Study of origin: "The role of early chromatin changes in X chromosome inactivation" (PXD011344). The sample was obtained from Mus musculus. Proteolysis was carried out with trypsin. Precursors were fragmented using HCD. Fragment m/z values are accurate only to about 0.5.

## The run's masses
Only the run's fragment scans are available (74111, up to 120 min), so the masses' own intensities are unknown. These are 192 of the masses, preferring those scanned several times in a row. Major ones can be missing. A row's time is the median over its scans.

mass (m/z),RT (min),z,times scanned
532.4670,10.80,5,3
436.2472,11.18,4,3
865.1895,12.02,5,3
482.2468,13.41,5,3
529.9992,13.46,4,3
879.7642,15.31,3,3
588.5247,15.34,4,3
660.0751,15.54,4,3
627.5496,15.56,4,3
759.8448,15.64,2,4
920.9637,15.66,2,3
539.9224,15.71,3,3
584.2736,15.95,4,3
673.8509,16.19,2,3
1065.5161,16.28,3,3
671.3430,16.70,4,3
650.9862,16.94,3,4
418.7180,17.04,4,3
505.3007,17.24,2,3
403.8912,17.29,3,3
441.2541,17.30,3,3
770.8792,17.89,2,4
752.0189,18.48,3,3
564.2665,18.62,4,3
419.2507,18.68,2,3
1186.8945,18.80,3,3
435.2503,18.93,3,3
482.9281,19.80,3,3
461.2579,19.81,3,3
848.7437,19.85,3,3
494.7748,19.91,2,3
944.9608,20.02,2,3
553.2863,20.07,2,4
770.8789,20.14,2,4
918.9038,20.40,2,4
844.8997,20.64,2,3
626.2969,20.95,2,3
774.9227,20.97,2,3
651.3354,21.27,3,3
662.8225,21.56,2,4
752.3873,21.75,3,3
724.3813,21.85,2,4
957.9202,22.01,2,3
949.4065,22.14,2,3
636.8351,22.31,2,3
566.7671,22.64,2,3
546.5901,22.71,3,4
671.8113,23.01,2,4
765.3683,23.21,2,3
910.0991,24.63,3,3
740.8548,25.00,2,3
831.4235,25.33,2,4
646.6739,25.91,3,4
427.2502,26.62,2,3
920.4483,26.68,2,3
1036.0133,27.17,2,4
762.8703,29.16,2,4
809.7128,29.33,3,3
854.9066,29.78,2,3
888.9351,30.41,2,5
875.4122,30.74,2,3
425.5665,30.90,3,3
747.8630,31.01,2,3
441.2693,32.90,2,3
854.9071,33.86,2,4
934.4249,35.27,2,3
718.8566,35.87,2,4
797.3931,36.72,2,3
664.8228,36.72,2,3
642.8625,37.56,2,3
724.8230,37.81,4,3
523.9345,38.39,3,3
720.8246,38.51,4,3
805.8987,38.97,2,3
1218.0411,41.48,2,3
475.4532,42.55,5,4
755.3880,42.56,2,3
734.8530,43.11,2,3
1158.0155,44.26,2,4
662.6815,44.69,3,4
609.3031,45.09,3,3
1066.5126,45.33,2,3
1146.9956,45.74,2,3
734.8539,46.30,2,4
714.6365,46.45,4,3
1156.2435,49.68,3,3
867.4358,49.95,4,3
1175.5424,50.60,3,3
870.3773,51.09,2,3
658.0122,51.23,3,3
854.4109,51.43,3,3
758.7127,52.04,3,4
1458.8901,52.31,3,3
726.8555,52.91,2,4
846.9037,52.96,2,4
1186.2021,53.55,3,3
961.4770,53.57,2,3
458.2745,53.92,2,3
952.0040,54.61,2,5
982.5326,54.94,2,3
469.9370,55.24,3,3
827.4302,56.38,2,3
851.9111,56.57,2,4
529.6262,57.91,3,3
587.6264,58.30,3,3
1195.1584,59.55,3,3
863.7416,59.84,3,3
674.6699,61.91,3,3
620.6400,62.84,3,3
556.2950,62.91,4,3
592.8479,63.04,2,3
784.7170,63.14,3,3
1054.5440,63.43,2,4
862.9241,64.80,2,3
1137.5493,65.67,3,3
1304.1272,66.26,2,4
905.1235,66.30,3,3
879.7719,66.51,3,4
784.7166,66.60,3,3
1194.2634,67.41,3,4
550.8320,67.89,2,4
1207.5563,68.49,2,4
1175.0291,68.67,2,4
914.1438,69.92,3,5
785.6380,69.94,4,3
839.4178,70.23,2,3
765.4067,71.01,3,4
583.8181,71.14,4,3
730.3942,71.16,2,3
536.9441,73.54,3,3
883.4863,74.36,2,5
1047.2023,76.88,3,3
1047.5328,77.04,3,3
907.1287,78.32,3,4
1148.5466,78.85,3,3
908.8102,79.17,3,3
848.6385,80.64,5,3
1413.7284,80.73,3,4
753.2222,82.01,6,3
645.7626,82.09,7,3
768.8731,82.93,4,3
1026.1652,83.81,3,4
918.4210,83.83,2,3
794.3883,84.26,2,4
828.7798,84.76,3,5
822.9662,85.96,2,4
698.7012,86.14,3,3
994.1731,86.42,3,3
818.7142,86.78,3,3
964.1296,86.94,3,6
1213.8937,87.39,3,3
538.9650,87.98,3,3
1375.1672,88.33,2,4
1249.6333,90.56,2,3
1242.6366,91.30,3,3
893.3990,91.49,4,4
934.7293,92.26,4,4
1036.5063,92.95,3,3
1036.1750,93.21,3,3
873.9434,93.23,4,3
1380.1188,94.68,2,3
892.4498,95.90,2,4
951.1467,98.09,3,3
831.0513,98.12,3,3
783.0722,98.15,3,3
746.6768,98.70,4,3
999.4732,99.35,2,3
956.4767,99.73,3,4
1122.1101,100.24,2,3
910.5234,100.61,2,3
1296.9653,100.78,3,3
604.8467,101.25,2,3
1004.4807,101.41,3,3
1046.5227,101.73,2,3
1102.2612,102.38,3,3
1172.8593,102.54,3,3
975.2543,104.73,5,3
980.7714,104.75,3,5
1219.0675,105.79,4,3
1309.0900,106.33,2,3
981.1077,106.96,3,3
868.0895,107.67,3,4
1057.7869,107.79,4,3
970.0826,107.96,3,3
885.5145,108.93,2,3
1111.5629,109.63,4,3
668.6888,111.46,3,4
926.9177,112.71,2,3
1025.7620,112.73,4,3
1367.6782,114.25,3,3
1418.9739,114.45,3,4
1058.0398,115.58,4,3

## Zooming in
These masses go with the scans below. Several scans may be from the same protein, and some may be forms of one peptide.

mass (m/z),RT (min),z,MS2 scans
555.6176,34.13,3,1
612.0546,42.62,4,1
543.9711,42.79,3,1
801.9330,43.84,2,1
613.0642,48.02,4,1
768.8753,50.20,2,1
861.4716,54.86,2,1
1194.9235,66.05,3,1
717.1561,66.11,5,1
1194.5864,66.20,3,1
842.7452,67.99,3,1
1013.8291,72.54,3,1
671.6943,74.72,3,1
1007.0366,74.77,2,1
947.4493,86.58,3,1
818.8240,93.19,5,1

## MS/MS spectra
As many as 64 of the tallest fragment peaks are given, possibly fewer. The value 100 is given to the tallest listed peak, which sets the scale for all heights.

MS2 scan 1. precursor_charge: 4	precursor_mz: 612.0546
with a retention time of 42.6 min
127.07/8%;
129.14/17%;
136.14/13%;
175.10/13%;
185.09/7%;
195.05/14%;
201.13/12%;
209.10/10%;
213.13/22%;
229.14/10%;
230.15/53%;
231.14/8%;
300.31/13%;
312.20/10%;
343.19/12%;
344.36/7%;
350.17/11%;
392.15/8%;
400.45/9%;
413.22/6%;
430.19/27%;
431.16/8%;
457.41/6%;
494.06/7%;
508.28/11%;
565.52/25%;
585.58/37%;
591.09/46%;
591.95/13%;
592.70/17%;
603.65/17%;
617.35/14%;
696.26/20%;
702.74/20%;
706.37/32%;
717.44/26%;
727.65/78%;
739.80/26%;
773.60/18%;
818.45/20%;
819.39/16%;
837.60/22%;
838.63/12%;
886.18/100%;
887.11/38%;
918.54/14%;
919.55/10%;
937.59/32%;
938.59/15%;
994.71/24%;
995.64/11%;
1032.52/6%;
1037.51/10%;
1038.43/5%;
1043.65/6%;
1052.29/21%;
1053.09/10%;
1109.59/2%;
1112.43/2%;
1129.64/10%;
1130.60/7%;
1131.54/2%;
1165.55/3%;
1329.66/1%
Peptide: TQLDNCPESMREQLQQQLKR, high
Ions assigned: 175.10 [y1] | 213.13 [b2-NH3] | 230.15 [b2] | 343.19 [b3] | 430.19 [a4] | 457.41 [y7++] | 591.09 [y14+++] | 702.74 [b12++] | 837.60 [y13++] | 886.18 [y14++] | 937.59 [y15++] | 994.71 [y16++] | 1052.29 [y17++]

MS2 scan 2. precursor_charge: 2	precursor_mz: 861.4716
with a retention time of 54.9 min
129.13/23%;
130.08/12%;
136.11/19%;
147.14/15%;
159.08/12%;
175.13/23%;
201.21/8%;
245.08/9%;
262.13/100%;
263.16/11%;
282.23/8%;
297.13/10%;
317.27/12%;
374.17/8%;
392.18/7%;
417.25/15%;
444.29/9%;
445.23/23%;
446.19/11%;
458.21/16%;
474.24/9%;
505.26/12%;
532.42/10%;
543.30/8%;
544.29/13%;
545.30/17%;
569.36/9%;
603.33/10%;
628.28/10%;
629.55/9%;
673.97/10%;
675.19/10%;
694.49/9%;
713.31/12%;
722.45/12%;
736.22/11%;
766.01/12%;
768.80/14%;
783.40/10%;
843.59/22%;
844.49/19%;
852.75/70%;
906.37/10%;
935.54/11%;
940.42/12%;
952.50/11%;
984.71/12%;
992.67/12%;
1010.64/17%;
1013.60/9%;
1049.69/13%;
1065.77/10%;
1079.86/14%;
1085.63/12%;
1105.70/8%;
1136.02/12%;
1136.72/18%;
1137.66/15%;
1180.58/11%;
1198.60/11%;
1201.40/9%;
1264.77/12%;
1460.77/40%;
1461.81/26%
Peptide: LTSRQPVGFVIFDSR, high
Ions assigned: 175.13 [y1] | 245.08 [y2-NH3] | 262.13 [y2] | 392.18 [b7++] | 458.21 [b4] | 543.30 [b10++] | 569.36 [b5-NH3] | 852.75 [p-H2O++] | 940.42 [y8] | 1085.63 [b10] | 1136.72 [y10] | 1137.66 [y10 isotope] | 1180.58 [b11-H2O] | 1198.60 [b11] | 1264.77 [y11] | 1460.77 [b13] | 1461.81 [b13 isotope]

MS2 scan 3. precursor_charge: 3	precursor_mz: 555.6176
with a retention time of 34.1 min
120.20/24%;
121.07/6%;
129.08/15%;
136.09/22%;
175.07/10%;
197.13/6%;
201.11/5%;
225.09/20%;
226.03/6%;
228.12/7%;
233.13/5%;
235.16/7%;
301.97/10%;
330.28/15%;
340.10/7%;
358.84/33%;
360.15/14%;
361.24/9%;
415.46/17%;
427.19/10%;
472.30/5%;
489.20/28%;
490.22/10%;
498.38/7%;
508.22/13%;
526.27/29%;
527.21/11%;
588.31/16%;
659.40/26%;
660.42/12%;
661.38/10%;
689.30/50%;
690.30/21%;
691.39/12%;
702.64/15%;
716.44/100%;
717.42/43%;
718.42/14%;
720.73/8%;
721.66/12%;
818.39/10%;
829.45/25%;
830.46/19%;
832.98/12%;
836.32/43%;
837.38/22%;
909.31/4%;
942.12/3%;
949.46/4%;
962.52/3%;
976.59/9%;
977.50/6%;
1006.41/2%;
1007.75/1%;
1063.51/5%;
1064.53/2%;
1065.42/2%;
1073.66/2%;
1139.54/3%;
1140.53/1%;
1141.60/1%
Peptide: SHDSVYFLGGLEGRK, high
Ions assigned: 120.20 [immonium F] | 129.08 [y1-H2O] | 136.09 [immonium Y] | 197.13 [a2] | 225.09 [b2] | 301.97 [y5++] | 330.28 [y6++] | 340.10 [b3] | 358.84 [y7++] | 360.15 [y3] | 415.46 [y8++] | 427.19 [b4] | 472.30 [y4-NH3] | 489.20 [y4] | 490.22 [y4 isotope] | 508.22 [b5-H2O] | 526.27 [b5] | 527.21 [b5 isotope] | 659.40 [y6] | 660.42 [y6 isotope] | 689.30 [b6] | 690.30 [b6 isotope] | 716.44 [y7] | 717.42 [y7 isotope] | 720.73 [y13++] | 829.45 [y8] | 836.32 [b7] | 837.38 [b7 isotope] | 949.46 [b8] | 976.59 [y9] | 977.50 [y9 isotope] | 1006.41 [b9] | 1063.51 [b10] | 1064.53 [b10 isotope] | 1139.54 [y10] | 1140.53 [y10 isotope]

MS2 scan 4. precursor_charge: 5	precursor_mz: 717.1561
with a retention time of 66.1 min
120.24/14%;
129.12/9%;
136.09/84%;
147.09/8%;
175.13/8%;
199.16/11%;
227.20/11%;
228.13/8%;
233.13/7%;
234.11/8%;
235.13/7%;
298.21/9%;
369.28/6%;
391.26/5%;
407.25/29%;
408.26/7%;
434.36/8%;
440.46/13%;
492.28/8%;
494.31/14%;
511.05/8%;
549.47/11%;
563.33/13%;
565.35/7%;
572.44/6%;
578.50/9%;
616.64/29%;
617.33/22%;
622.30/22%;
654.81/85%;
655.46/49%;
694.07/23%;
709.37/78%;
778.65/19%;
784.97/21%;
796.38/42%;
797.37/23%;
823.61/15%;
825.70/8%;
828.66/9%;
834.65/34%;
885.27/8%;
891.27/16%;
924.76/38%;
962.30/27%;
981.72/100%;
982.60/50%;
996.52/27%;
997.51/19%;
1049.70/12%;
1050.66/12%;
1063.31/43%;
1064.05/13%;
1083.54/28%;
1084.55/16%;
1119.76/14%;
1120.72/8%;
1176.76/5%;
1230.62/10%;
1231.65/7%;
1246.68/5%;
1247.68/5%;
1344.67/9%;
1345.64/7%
Peptide: RGQLGEKDLPHSLVDSDNYLNFSSLSSGASPYK, high
Ions assigned: 129.12 [a1 or y1-H2O] | 136.09 [immonium Y] | 147.09 [y1] | 407.25 [y3] | 408.26 [y3 isotope] | 494.31 [y4] | 565.35 [y5] | 578.50 [b16+++] | 616.64 [b11++ or b17+++] | 622.30 [y6] | 654.81 [b18+++] | 709.37 [y7] | 784.97 [b21+++] | 796.38 [y8] | 797.37 [y8 isotope] | 823.61 [b15++] | 924.76 [b17++] | 981.72 [b18++] | 996.52 [y10] | 1063.31 [b19++] | 1083.54 [y11] | 1084.55 [y11 isotope] | 1119.76 [b20++] | 1176.76 [b21++] | 1230.62 [y12] | 1344.67 [y13] | 1345.64 [y13 isotope]

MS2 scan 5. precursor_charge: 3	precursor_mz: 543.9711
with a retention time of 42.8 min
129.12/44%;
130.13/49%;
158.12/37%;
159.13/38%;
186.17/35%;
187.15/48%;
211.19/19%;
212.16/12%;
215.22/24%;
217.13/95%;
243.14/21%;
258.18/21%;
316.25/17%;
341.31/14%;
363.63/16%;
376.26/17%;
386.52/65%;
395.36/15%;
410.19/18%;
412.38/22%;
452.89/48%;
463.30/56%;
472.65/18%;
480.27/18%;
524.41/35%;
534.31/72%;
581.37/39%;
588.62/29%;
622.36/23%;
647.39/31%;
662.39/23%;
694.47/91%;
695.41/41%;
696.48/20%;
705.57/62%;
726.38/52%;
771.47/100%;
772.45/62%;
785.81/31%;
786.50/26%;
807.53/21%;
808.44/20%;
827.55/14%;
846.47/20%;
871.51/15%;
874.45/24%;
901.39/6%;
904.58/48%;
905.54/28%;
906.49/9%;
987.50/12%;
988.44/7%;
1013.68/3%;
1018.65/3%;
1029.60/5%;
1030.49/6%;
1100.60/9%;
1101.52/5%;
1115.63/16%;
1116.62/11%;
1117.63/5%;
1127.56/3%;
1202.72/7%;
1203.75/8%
Peptide: NANKSPNPLLTFSVK, high
Ions assigned: 129.12 [y1-H2O] | 130.13 [y1-NH3] | 158.12 [a2] | 186.17 [b2] | 258.18 [b5++] | 316.25 [y3-NH3] | 363.63 [b7++] | 395.36 [y7-H2O++] | 410.19 [b4-H2O] | 412.38 [b8++] | 452.89 [y8++] | 463.30 [y4-NH3] | 480.27 [y4] | 581.37 [y5] | 694.47 [y6] | 695.41 [y6 isotope] | 726.38 [b7] | 807.53 [y7] | 904.58 [y8] | 905.54 [y8 isotope] | 1018.65 [y9] | 1115.63 [y10] | 1116.62 [y10 isotope] | 1202.72 [y11]

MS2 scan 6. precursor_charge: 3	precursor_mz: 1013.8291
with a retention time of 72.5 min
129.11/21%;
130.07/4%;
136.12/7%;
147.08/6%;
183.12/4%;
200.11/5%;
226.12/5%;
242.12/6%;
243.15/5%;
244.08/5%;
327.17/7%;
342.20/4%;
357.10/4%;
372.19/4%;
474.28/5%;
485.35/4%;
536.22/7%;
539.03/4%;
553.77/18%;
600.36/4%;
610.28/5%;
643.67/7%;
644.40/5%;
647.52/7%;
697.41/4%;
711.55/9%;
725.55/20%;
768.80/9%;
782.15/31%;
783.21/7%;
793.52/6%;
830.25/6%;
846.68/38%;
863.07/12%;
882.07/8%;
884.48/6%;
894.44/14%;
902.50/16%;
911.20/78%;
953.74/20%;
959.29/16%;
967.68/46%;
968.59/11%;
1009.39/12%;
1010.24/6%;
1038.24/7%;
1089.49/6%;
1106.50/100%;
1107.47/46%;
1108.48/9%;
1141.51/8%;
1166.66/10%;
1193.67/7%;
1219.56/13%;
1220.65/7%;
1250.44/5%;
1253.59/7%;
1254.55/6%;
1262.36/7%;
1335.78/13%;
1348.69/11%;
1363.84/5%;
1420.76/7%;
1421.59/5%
Peptide: AKGLFEQRVEQYLEELPDTEQSGMNK, high
Ions assigned: 129.11 [y1-H2O or b3++] | 136.12 [immonium Y] | 147.08 [y1] | 183.12 [b2-NH3] | 200.11 [b2] | 536.22 [y5] | 553.77 [y10++] | 610.28 [y11++] | 725.55 [b12++] | 782.15 [b13++] | 846.68 [b14++] | 894.44 [y8] | 911.20 [b15++] | 959.29 [b16-NH3++ or b25-H2O+++] | 967.68 [b16++] | 1009.39 [y9] | 1010.24 [y9 isotope] | 1089.49 [y10-NH3] | 1106.50 [y10] | 1107.47 [y10 isotope] | 1219.56 [y11] | 1220.65 [y11 isotope] | 1262.36 [y21++] | 1335.78 [y22++] | 1348.69 [y12] | 1420.76 [y24++]

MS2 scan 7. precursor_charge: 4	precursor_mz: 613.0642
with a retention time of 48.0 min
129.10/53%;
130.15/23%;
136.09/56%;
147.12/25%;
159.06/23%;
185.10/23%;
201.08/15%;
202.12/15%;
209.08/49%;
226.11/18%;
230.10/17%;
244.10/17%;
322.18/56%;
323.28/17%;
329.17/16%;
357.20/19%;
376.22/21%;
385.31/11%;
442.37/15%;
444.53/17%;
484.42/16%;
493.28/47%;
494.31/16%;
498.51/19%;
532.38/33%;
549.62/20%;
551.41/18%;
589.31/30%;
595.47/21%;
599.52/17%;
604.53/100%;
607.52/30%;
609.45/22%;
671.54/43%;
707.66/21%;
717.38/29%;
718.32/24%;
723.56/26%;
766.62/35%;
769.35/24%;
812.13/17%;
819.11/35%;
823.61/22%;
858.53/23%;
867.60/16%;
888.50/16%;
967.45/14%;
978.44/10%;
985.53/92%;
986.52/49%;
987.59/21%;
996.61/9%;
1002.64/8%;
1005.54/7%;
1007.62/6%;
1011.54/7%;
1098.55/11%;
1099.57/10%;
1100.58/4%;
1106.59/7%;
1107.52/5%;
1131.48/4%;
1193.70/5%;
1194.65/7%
Peptide: AHLPLGQSNSCGSVLPHSLATMTK, high
Ions assigned: 129.10 [y1-H2O] | 147.12 [y1] | 209.08 [b2] | 230.10 [y2-H2O] | 322.18 [b3] | 376.22 [y7++] | 493.28 [y9++] | 532.38 [b5] | 551.41 [y5] | 589.31 [b6] | 599.52 [y11++] | 671.54 [y13++] | 717.38 [b7] | 766.62 [y15++] | 823.61 [y16++] | 888.50 [y8] | 967.45 [y9-H2O] | 985.53 [y9] | 986.52 [y9 isotope] | 1005.54 [b10] | 1098.55 [y10]

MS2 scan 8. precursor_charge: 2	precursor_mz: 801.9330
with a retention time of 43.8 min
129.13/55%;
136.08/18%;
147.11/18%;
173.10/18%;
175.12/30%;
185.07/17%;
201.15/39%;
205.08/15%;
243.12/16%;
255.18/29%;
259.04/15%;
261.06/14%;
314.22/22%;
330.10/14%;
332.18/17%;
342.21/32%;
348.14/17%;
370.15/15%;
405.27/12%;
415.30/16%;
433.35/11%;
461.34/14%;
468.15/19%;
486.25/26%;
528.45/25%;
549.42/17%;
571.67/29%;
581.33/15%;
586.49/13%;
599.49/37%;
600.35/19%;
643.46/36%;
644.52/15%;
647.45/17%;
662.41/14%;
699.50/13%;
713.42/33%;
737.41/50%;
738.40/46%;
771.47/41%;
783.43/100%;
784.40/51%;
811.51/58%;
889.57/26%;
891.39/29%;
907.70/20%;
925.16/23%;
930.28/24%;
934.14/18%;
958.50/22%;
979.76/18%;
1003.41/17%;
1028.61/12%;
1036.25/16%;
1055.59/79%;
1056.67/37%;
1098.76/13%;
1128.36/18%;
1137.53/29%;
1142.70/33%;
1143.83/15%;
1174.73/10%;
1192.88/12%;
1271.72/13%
Peptide: SLMESPFPAPGKTIK, high
Ions assigned: 129.13 [y1-H2O] | 147.11 [y1] | 173.10 [a2] | 201.15 [b2] | 314.22 [b3-H2O] | 332.18 [b3] | 461.34 [b4] | 528.45 [y10++ or y5-H2O] | 643.46 [y6] | 644.52 [y6 isotope] | 811.51 [y8] | 889.57 [b8] | 958.50 [y9] | 1055.59 [y10] | 1056.67 [y10 isotope] | 1142.70 [y11] | 1143.83 [y11 isotope] | 1271.72 [y12]

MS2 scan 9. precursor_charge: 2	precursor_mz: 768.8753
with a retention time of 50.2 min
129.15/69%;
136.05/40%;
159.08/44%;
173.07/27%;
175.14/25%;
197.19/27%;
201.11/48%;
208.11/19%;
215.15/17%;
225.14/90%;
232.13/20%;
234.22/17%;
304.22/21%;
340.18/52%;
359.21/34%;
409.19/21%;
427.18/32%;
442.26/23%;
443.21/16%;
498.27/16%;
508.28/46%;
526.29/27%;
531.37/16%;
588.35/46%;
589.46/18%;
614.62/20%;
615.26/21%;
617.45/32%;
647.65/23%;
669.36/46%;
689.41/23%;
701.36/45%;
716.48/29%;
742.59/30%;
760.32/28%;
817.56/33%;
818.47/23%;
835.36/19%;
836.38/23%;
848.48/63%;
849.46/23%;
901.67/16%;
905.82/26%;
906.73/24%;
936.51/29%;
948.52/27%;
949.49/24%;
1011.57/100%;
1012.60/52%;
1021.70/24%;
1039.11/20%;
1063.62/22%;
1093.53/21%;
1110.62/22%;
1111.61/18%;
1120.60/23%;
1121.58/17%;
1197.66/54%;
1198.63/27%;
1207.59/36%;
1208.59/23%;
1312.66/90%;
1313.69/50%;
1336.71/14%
Against scan 3, this peptide measures about 128.09 Da lighter. Recurring here: scan 3's b2, b3, b4, b5, b6, b7, b8 and b10. Shifted by that mass: that scan's y3 to 232.13 (y2 here), y6 to 531.37 (y5 here), y7 to 588.35 (y6 here), y8 to 701.36 (y7 here), y9 to 848.48 (y8 here).
Peptide: SHDSVYFLGGLEGR, high
Ions assigned: 136.05 [immonium Y] | 175.14 [y1] | 197.19 [a2] | 208.11 [b2-NH3] | 215.15 [y2-NH3] | 225.14 [b2] | 232.13 [y2] | 340.18 [b3] | 409.19 [b4-H2O] | 427.18 [b4] | 498.27 [a5] | 508.28 [b5-H2O] | 526.29 [b5] | 531.37 [y5] | 588.35 [y6] | 589.46 [y6 isotope] | 689.41 [b6] | 701.36 [y7] | 836.38 [b7] | 848.48 [y8] | 849.46 [y8 isotope] | 949.49 [b8] | 1011.57 [y9] | 1012.60 [y9 isotope] | 1063.62 [b10] | 1110.62 [y10] | 1111.61 [y10 isotope] | 1197.66 [y11] | 1198.63 [y11 isotope] | 1312.66 [y12] | 1313.69 [y12 isotope]

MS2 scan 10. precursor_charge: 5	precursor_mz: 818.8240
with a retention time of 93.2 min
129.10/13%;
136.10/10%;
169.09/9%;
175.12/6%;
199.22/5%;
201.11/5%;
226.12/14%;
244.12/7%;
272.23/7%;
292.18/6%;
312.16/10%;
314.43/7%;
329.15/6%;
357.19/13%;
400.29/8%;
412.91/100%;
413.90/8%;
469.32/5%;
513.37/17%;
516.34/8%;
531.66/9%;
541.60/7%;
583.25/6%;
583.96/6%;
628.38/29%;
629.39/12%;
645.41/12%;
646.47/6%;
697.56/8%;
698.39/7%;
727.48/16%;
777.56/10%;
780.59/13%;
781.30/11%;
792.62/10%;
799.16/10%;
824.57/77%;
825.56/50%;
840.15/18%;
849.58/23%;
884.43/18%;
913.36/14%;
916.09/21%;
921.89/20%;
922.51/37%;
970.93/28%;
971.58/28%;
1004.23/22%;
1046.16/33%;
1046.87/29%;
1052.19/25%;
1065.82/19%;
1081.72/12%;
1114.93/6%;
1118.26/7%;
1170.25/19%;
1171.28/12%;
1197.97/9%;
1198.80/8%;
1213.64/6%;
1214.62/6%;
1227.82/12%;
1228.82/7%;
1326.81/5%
Peptide: [Acetyl]-SNLKPDVEHCTGAGTGSPLEEEVRTLFVSGLPVDIKPR, high
Ions assigned: 175.12 [y1] | 226.12 [b2-H2O] | 244.12 [b2] | 272.23 [y2] | 329.15 [a3] | 357.19 [b3] | 400.29 [y3] | 412.91 [y7++] | 469.32 [y8++] | 513.37 [y4] | 541.60 [y10++] | 583.25 [b10++] | 628.38 [y5] | 629.39 [y5 isotope] | 727.48 [y6] | 824.57 [y7] | 825.56 [y7 isotope] | 884.43 [b25+++] | 921.89 [b26+++] | 970.93 [b27+++] | 1004.23 [b28+++ or y29-H2O+++] | 1052.19 [b30+++] | 1081.72 [y10] | 1170.25 [y33+++] | 1197.97 [y21++]

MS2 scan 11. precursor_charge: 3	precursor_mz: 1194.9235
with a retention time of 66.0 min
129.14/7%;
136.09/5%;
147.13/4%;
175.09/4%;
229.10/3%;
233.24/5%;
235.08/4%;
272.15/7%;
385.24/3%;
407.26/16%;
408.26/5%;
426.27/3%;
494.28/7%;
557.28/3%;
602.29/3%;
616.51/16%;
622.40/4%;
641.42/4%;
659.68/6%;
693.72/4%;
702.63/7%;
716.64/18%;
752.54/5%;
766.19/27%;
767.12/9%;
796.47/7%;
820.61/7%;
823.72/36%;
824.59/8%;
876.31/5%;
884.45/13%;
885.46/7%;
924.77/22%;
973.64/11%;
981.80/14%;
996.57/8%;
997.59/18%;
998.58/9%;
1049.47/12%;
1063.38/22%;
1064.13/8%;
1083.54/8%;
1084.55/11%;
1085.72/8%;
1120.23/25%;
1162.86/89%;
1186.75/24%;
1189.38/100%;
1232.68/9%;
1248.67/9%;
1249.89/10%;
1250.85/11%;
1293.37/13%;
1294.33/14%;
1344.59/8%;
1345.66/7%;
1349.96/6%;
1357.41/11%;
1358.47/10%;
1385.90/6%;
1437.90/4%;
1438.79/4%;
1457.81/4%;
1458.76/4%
Peptide: RGQLGEKDLPHSLVDSDN[Deamidated]YLNFSSLSSGASPYK, low; else RGQLGEKDLPHSLVDSDNYLNFSSLSSGASPYK at M+1, very low
Ions assigned, assuming the first: 136.09 [immonium Y] | 147.13 [y1] | 385.24 [b7++] | 407.26 [y3] | 408.26 [y3 isotope] | 616.51 [b11++] | 622.40 [y6] | 641.42 [b6] | 716.64 [b13++] | 752.54 [b7-NH3] | 766.19 [b14++] | 796.47 [y8] | 823.72 [b15++] | 884.45 [b8] | 885.46 [b8 isotope] | 924.77 [b17++] | 981.80 [y27+++ or b18++] | 996.57 [y10] | 997.59 [b9] | 998.58 [b9 isotope] | 1063.38 [b19++] | 1083.54 [y11] | 1120.23 [b20++] | 1189.38 [p-H2O+++] | 1250.85 [b22++] | 1294.33 [b23++] | 1344.59 [y13] | 1345.66 [y13 isotope] | 1437.90 [b26++] | 1457.81 [y14] | 1458.76 [y14 isotope]

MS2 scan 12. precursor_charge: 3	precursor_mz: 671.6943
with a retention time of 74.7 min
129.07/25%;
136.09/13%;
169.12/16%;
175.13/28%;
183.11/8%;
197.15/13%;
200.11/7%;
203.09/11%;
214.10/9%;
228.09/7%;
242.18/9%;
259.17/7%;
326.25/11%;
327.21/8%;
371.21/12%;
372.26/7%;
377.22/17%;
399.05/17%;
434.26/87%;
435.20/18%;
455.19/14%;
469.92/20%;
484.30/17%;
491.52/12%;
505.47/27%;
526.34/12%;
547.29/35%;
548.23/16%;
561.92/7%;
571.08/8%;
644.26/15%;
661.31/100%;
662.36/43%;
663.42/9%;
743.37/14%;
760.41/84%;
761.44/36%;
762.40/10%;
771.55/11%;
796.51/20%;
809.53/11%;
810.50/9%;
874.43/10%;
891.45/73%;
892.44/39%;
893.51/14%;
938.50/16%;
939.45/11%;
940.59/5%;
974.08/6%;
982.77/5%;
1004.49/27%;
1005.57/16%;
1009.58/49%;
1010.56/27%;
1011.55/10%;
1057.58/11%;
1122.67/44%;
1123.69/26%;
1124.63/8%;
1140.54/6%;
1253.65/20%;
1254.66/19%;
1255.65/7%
Peptide: LKELPVEEALMVNLGSDR, high
Ions assigned: 175.13 [y1] | 214.10 [a2] | 242.18 [b2] | 371.21 [b3] | 377.22 [y3] | 434.26 [y4] | 435.20 [y4 isotope] | 469.92 [b8++] | 484.30 [b4] | 505.47 [b9++] | 547.29 [y5] | 548.23 [y5 isotope] | 561.92 [b10++] | 644.26 [y6-NH3] | 661.31 [y6] | 662.36 [y6 isotope] | 743.37 [y7-NH3] | 760.41 [y7] | 761.44 [y7 isotope] | 809.53 [b7] | 874.43 [y8-NH3] | 891.45 [y8] | 892.44 [y8 isotope] | 938.50 [b8] | 939.45 [b8 isotope] | 1004.49 [y9] | 1005.57 [y9 isotope] | 1009.58 [b9] | 1010.56 [b9 isotope] | 1057.58 [y10-H2O] | 1122.67 [b10] | 1123.69 [b10 isotope] | 1253.65 [b11] | 1254.66 [b11 isotope]

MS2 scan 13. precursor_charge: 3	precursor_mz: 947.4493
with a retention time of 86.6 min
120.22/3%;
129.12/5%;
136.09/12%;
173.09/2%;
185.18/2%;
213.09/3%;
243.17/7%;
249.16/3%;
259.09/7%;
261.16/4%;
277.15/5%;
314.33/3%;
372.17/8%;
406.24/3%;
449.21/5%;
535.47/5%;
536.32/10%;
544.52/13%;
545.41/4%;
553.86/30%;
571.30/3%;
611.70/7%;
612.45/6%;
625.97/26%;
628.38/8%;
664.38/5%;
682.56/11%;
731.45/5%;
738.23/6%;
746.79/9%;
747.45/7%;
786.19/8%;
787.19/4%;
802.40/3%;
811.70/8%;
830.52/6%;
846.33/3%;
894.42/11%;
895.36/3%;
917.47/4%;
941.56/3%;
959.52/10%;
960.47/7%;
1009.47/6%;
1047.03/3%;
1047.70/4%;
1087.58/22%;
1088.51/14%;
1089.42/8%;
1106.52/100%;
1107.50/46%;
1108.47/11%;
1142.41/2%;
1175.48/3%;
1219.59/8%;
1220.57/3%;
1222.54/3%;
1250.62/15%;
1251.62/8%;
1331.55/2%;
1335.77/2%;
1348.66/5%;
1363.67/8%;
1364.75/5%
Compared with scan 6, this peptide measures about 199.14 Da lighter. The peaks in common include that scan's y5, y8, y9, y10, y10++, y11 and y12. Shifted by that mass, divided by the ion's charge: scan 6's b12++ to 625.97 (b10++ here), b13++ to 682.56 (b11++ here), b14++ to 746.79 (b12++ here), b15++ to 811.70 (b13++ here).
Peptide: GLFEQRVEQYLEELPDTEQSGMNK, high
Ions assigned: 120.22 [immonium F] | 129.12 [y1-H2O] | 136.09 [immonium Y] | 243.17 [y2-H2O] | 261.16 [y2] | 449.21 [y4] | 536.32 [y5] | 544.52 [b9++] | 553.86 [y10++] | 625.97 [b10++] | 664.38 [y6] | 682.56 [b11++] | 731.45 [b6] | 746.79 [b12++] | 811.70 [b13++] | 830.52 [b7] | 894.42 [y8] | 895.36 [y8 isotope] | 959.52 [b8] | 960.47 [b8 isotope] | 1009.47 [y9] | 1087.58 [b9] | 1106.52 [y10] | 1107.50 [y10 isotope] | 1219.59 [y11] | 1220.57 [y11 isotope] | 1250.62 [b10] | 1251.62 [b10 isotope] | 1331.55 [y12-NH3] | 1348.66 [y12] | 1363.67 [b11] | 1364.75 [b11 isotope]

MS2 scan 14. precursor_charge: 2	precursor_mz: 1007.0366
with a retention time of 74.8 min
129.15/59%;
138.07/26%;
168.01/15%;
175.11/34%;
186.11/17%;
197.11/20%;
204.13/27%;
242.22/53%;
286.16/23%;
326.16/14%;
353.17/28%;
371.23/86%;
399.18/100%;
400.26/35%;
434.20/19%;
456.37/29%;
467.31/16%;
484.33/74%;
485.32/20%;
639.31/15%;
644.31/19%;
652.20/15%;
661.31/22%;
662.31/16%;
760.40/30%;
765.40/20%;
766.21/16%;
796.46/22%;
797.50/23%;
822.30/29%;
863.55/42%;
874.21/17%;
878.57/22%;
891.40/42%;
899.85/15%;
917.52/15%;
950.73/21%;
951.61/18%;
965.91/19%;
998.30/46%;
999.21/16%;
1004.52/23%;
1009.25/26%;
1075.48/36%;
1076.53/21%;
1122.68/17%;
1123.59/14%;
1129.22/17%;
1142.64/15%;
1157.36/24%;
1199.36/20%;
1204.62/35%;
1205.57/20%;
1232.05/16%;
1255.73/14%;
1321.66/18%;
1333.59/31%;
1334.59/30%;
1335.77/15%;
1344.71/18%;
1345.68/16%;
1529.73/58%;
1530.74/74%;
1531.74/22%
The same neutral mass as scan 12, at another charge and at about the same time. The peaks in common include scan 12's b4, b10, y1, y4, y6, y7, y8 and y9.
Peptide: LKELPVEEALMVNLGSDR, high
Ions assigned: 175.11 [y1] | 242.22 [b2] | 353.17 [b3-H2O] | 371.23 [b3] | 434.20 [y4] | 456.37 [a4] | 467.31 [b4-NH3] | 484.33 [b4] | 485.32 [b4 isotope] | 644.31 [y6-NH3] | 661.31 [y6] | 760.40 [y7] | 765.40 [y14++] | 891.40 [y8] | 950.73 [y17++] | 998.30 [p-H2O++] | 1004.52 [y9] | 1075.48 [y10] | 1076.53 [y10 isotope] | 1122.68 [b10] | 1123.59 [b10 isotope] | 1204.62 [y11] | 1205.57 [y11 isotope] | 1333.59 [y12] | 1334.59 [y12 isotope] | 1529.73 [y14]

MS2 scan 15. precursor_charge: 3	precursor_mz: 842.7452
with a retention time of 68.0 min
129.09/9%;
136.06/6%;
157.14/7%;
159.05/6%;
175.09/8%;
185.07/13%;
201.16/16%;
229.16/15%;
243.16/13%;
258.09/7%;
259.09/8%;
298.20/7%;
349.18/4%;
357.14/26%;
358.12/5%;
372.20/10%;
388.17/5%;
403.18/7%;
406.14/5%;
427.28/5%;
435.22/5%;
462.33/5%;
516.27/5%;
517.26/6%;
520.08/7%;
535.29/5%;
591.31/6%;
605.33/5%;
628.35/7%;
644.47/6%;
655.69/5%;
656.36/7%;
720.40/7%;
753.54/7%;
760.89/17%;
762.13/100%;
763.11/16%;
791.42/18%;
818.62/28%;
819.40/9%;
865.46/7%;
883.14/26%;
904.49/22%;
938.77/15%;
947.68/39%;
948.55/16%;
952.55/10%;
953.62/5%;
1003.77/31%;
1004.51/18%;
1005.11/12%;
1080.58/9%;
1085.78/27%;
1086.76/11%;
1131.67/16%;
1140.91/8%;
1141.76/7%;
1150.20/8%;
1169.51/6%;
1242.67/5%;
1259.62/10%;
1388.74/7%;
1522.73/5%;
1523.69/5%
Peptide: VEQYLEELPDTEQSGMNKFLR, high
Ions assigned: 136.06 [immonium Y] | 157.14 [y1-H2O] | 175.09 [y1] | 201.16 [a2] | 229.16 [b2] | 357.14 [b3] | 358.12 [b3 isotope] | 435.22 [y3] | 655.69 [y11++] | 762.13 [y13++] | 791.42 [y6-NH3] | 818.62 [y14++] | 865.46 [y7] | 883.14 [y15++] | 947.68 [y16++] | 952.55 [y8] | 953.62 [y8 isotope] | 1003.77 [y17++] | 1004.51 [b8] | 1080.58 [y9] | 1085.78 [y18++] | 1522.73 [y13] | 1523.69 [y13 isotope]

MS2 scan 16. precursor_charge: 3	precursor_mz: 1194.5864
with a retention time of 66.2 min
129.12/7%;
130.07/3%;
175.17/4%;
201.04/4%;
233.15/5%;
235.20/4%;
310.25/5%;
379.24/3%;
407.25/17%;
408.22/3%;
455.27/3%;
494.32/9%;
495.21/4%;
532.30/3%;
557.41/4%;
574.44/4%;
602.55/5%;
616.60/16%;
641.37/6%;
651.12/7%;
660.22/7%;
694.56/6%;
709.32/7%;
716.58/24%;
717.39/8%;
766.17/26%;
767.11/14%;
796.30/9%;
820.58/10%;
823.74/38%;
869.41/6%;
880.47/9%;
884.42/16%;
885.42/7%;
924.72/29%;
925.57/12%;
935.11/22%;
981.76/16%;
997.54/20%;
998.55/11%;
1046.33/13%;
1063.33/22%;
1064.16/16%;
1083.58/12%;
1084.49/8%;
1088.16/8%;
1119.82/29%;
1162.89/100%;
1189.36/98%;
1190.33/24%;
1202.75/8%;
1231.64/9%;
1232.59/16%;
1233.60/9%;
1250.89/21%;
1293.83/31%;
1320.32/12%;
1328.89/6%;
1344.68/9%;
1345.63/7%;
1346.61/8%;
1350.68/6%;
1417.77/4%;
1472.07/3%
Same neutral mass as scan 4, at another charge and at about the same time. Recurring here: scan 4's b19++, b20++, y3, y4, y7, y8, y11 and y13.
Peptide: RGQLGEKDLPHSLVDSDNYLNFSSLSSGASPYK, high
Ions assigned: 310.25 [y2] | 407.25 [y3] | 408.22 [y3 isotope] | 455.27 [b4] | 494.32 [y4] | 616.60 [b11++] | 641.37 [b6] | 709.32 [y7] | 716.58 [b13++] | 766.17 [b14++] | 796.30 [y8] | 823.74 [b15++] | 884.42 [b8] | 885.42 [b8 isotope] | 924.72 [b17++] | 981.76 [b18++] | 997.54 [b9] | 998.55 [b9 isotope] | 1063.33 [b19++] | 1083.58 [y11] | 1084.49 [y11 isotope] | 1119.82 [b20++] | 1231.64 [b11] | 1293.83 [b23++] | 1344.68 [y13] | 1345.63 [y13 isotope]

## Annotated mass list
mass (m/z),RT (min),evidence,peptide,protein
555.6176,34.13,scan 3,SHDSVYFLGGLEGRK,Phldb2
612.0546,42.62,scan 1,TQLDNCPESMREQLQQQLKR,Phldb2
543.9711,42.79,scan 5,NANKSPNPLLTFSVK,Phldb2
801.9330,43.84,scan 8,SLMESPFPAPGKTIK,Dennd2b
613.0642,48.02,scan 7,AHLPLGQSNSCGSVLPHSLATMTK,Phldb2
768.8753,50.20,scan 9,SHDSVYFLGGLEGR,Phldb2
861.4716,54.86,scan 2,LTSRQPVGFVIFDSR,Rbpms2
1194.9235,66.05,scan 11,RGQLGEKDLPHSLVDSDN[Deamidated]YLNFSSLSSGASPYK (only a guess),"Phldb2, if the peptide is right"
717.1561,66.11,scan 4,RGQLGEKDLPHSLVDSDNYLNFSSLSSGASPYK,Phldb2
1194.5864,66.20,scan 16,RGQLGEKDLPHSLVDSDNYLNFSSLSSGASPYK,Phldb2
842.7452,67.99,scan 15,VEQYLEELPDTEQSGMNKFLR,Dennd2b
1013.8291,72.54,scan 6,AKGLFEQRVEQYLEELPDTEQSGMNK,Dennd2b
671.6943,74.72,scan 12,LKELPVEEALMVNLGSDR,Dennd2b
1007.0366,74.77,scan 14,LKELPVEEALMVNLGSDR,Dennd2b
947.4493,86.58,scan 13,GLFEQRVEQYLEELPDTEQSGMNK,Dennd2b
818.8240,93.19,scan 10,[Acetyl]-SNLKPDVEHCTGAGTGSPLEEEVRTLFVSGLPVDIKPR,Rbpms2

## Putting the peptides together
- Scans 1, 3, 4, 5, 7, 9 and 16: 6 peptides of Pleckstrin homology-like domain family B member 2 (Phldb2, Q8K1N2). These scans cover residues 156-170, 282-314, 687-706, 921-944 and 1200-1214 of its 1249 residues. Scan 11 may belong here too.
- Scans 2 and 10: 2 peptides of RNA-binding protein with multiple splicing 2 (Rbpms2, Q8VC52). These scans cover residues 2-39 and 58-72 of its 206 residues.
- Scans 6, 8, 12, 13, 14 and 15: 5 peptides of DENN domain-containing protein 2B (Dennd2b, Q924W7). These scans cover residues 829-843, 956-973 and 1093-1121 of its 1134 residues.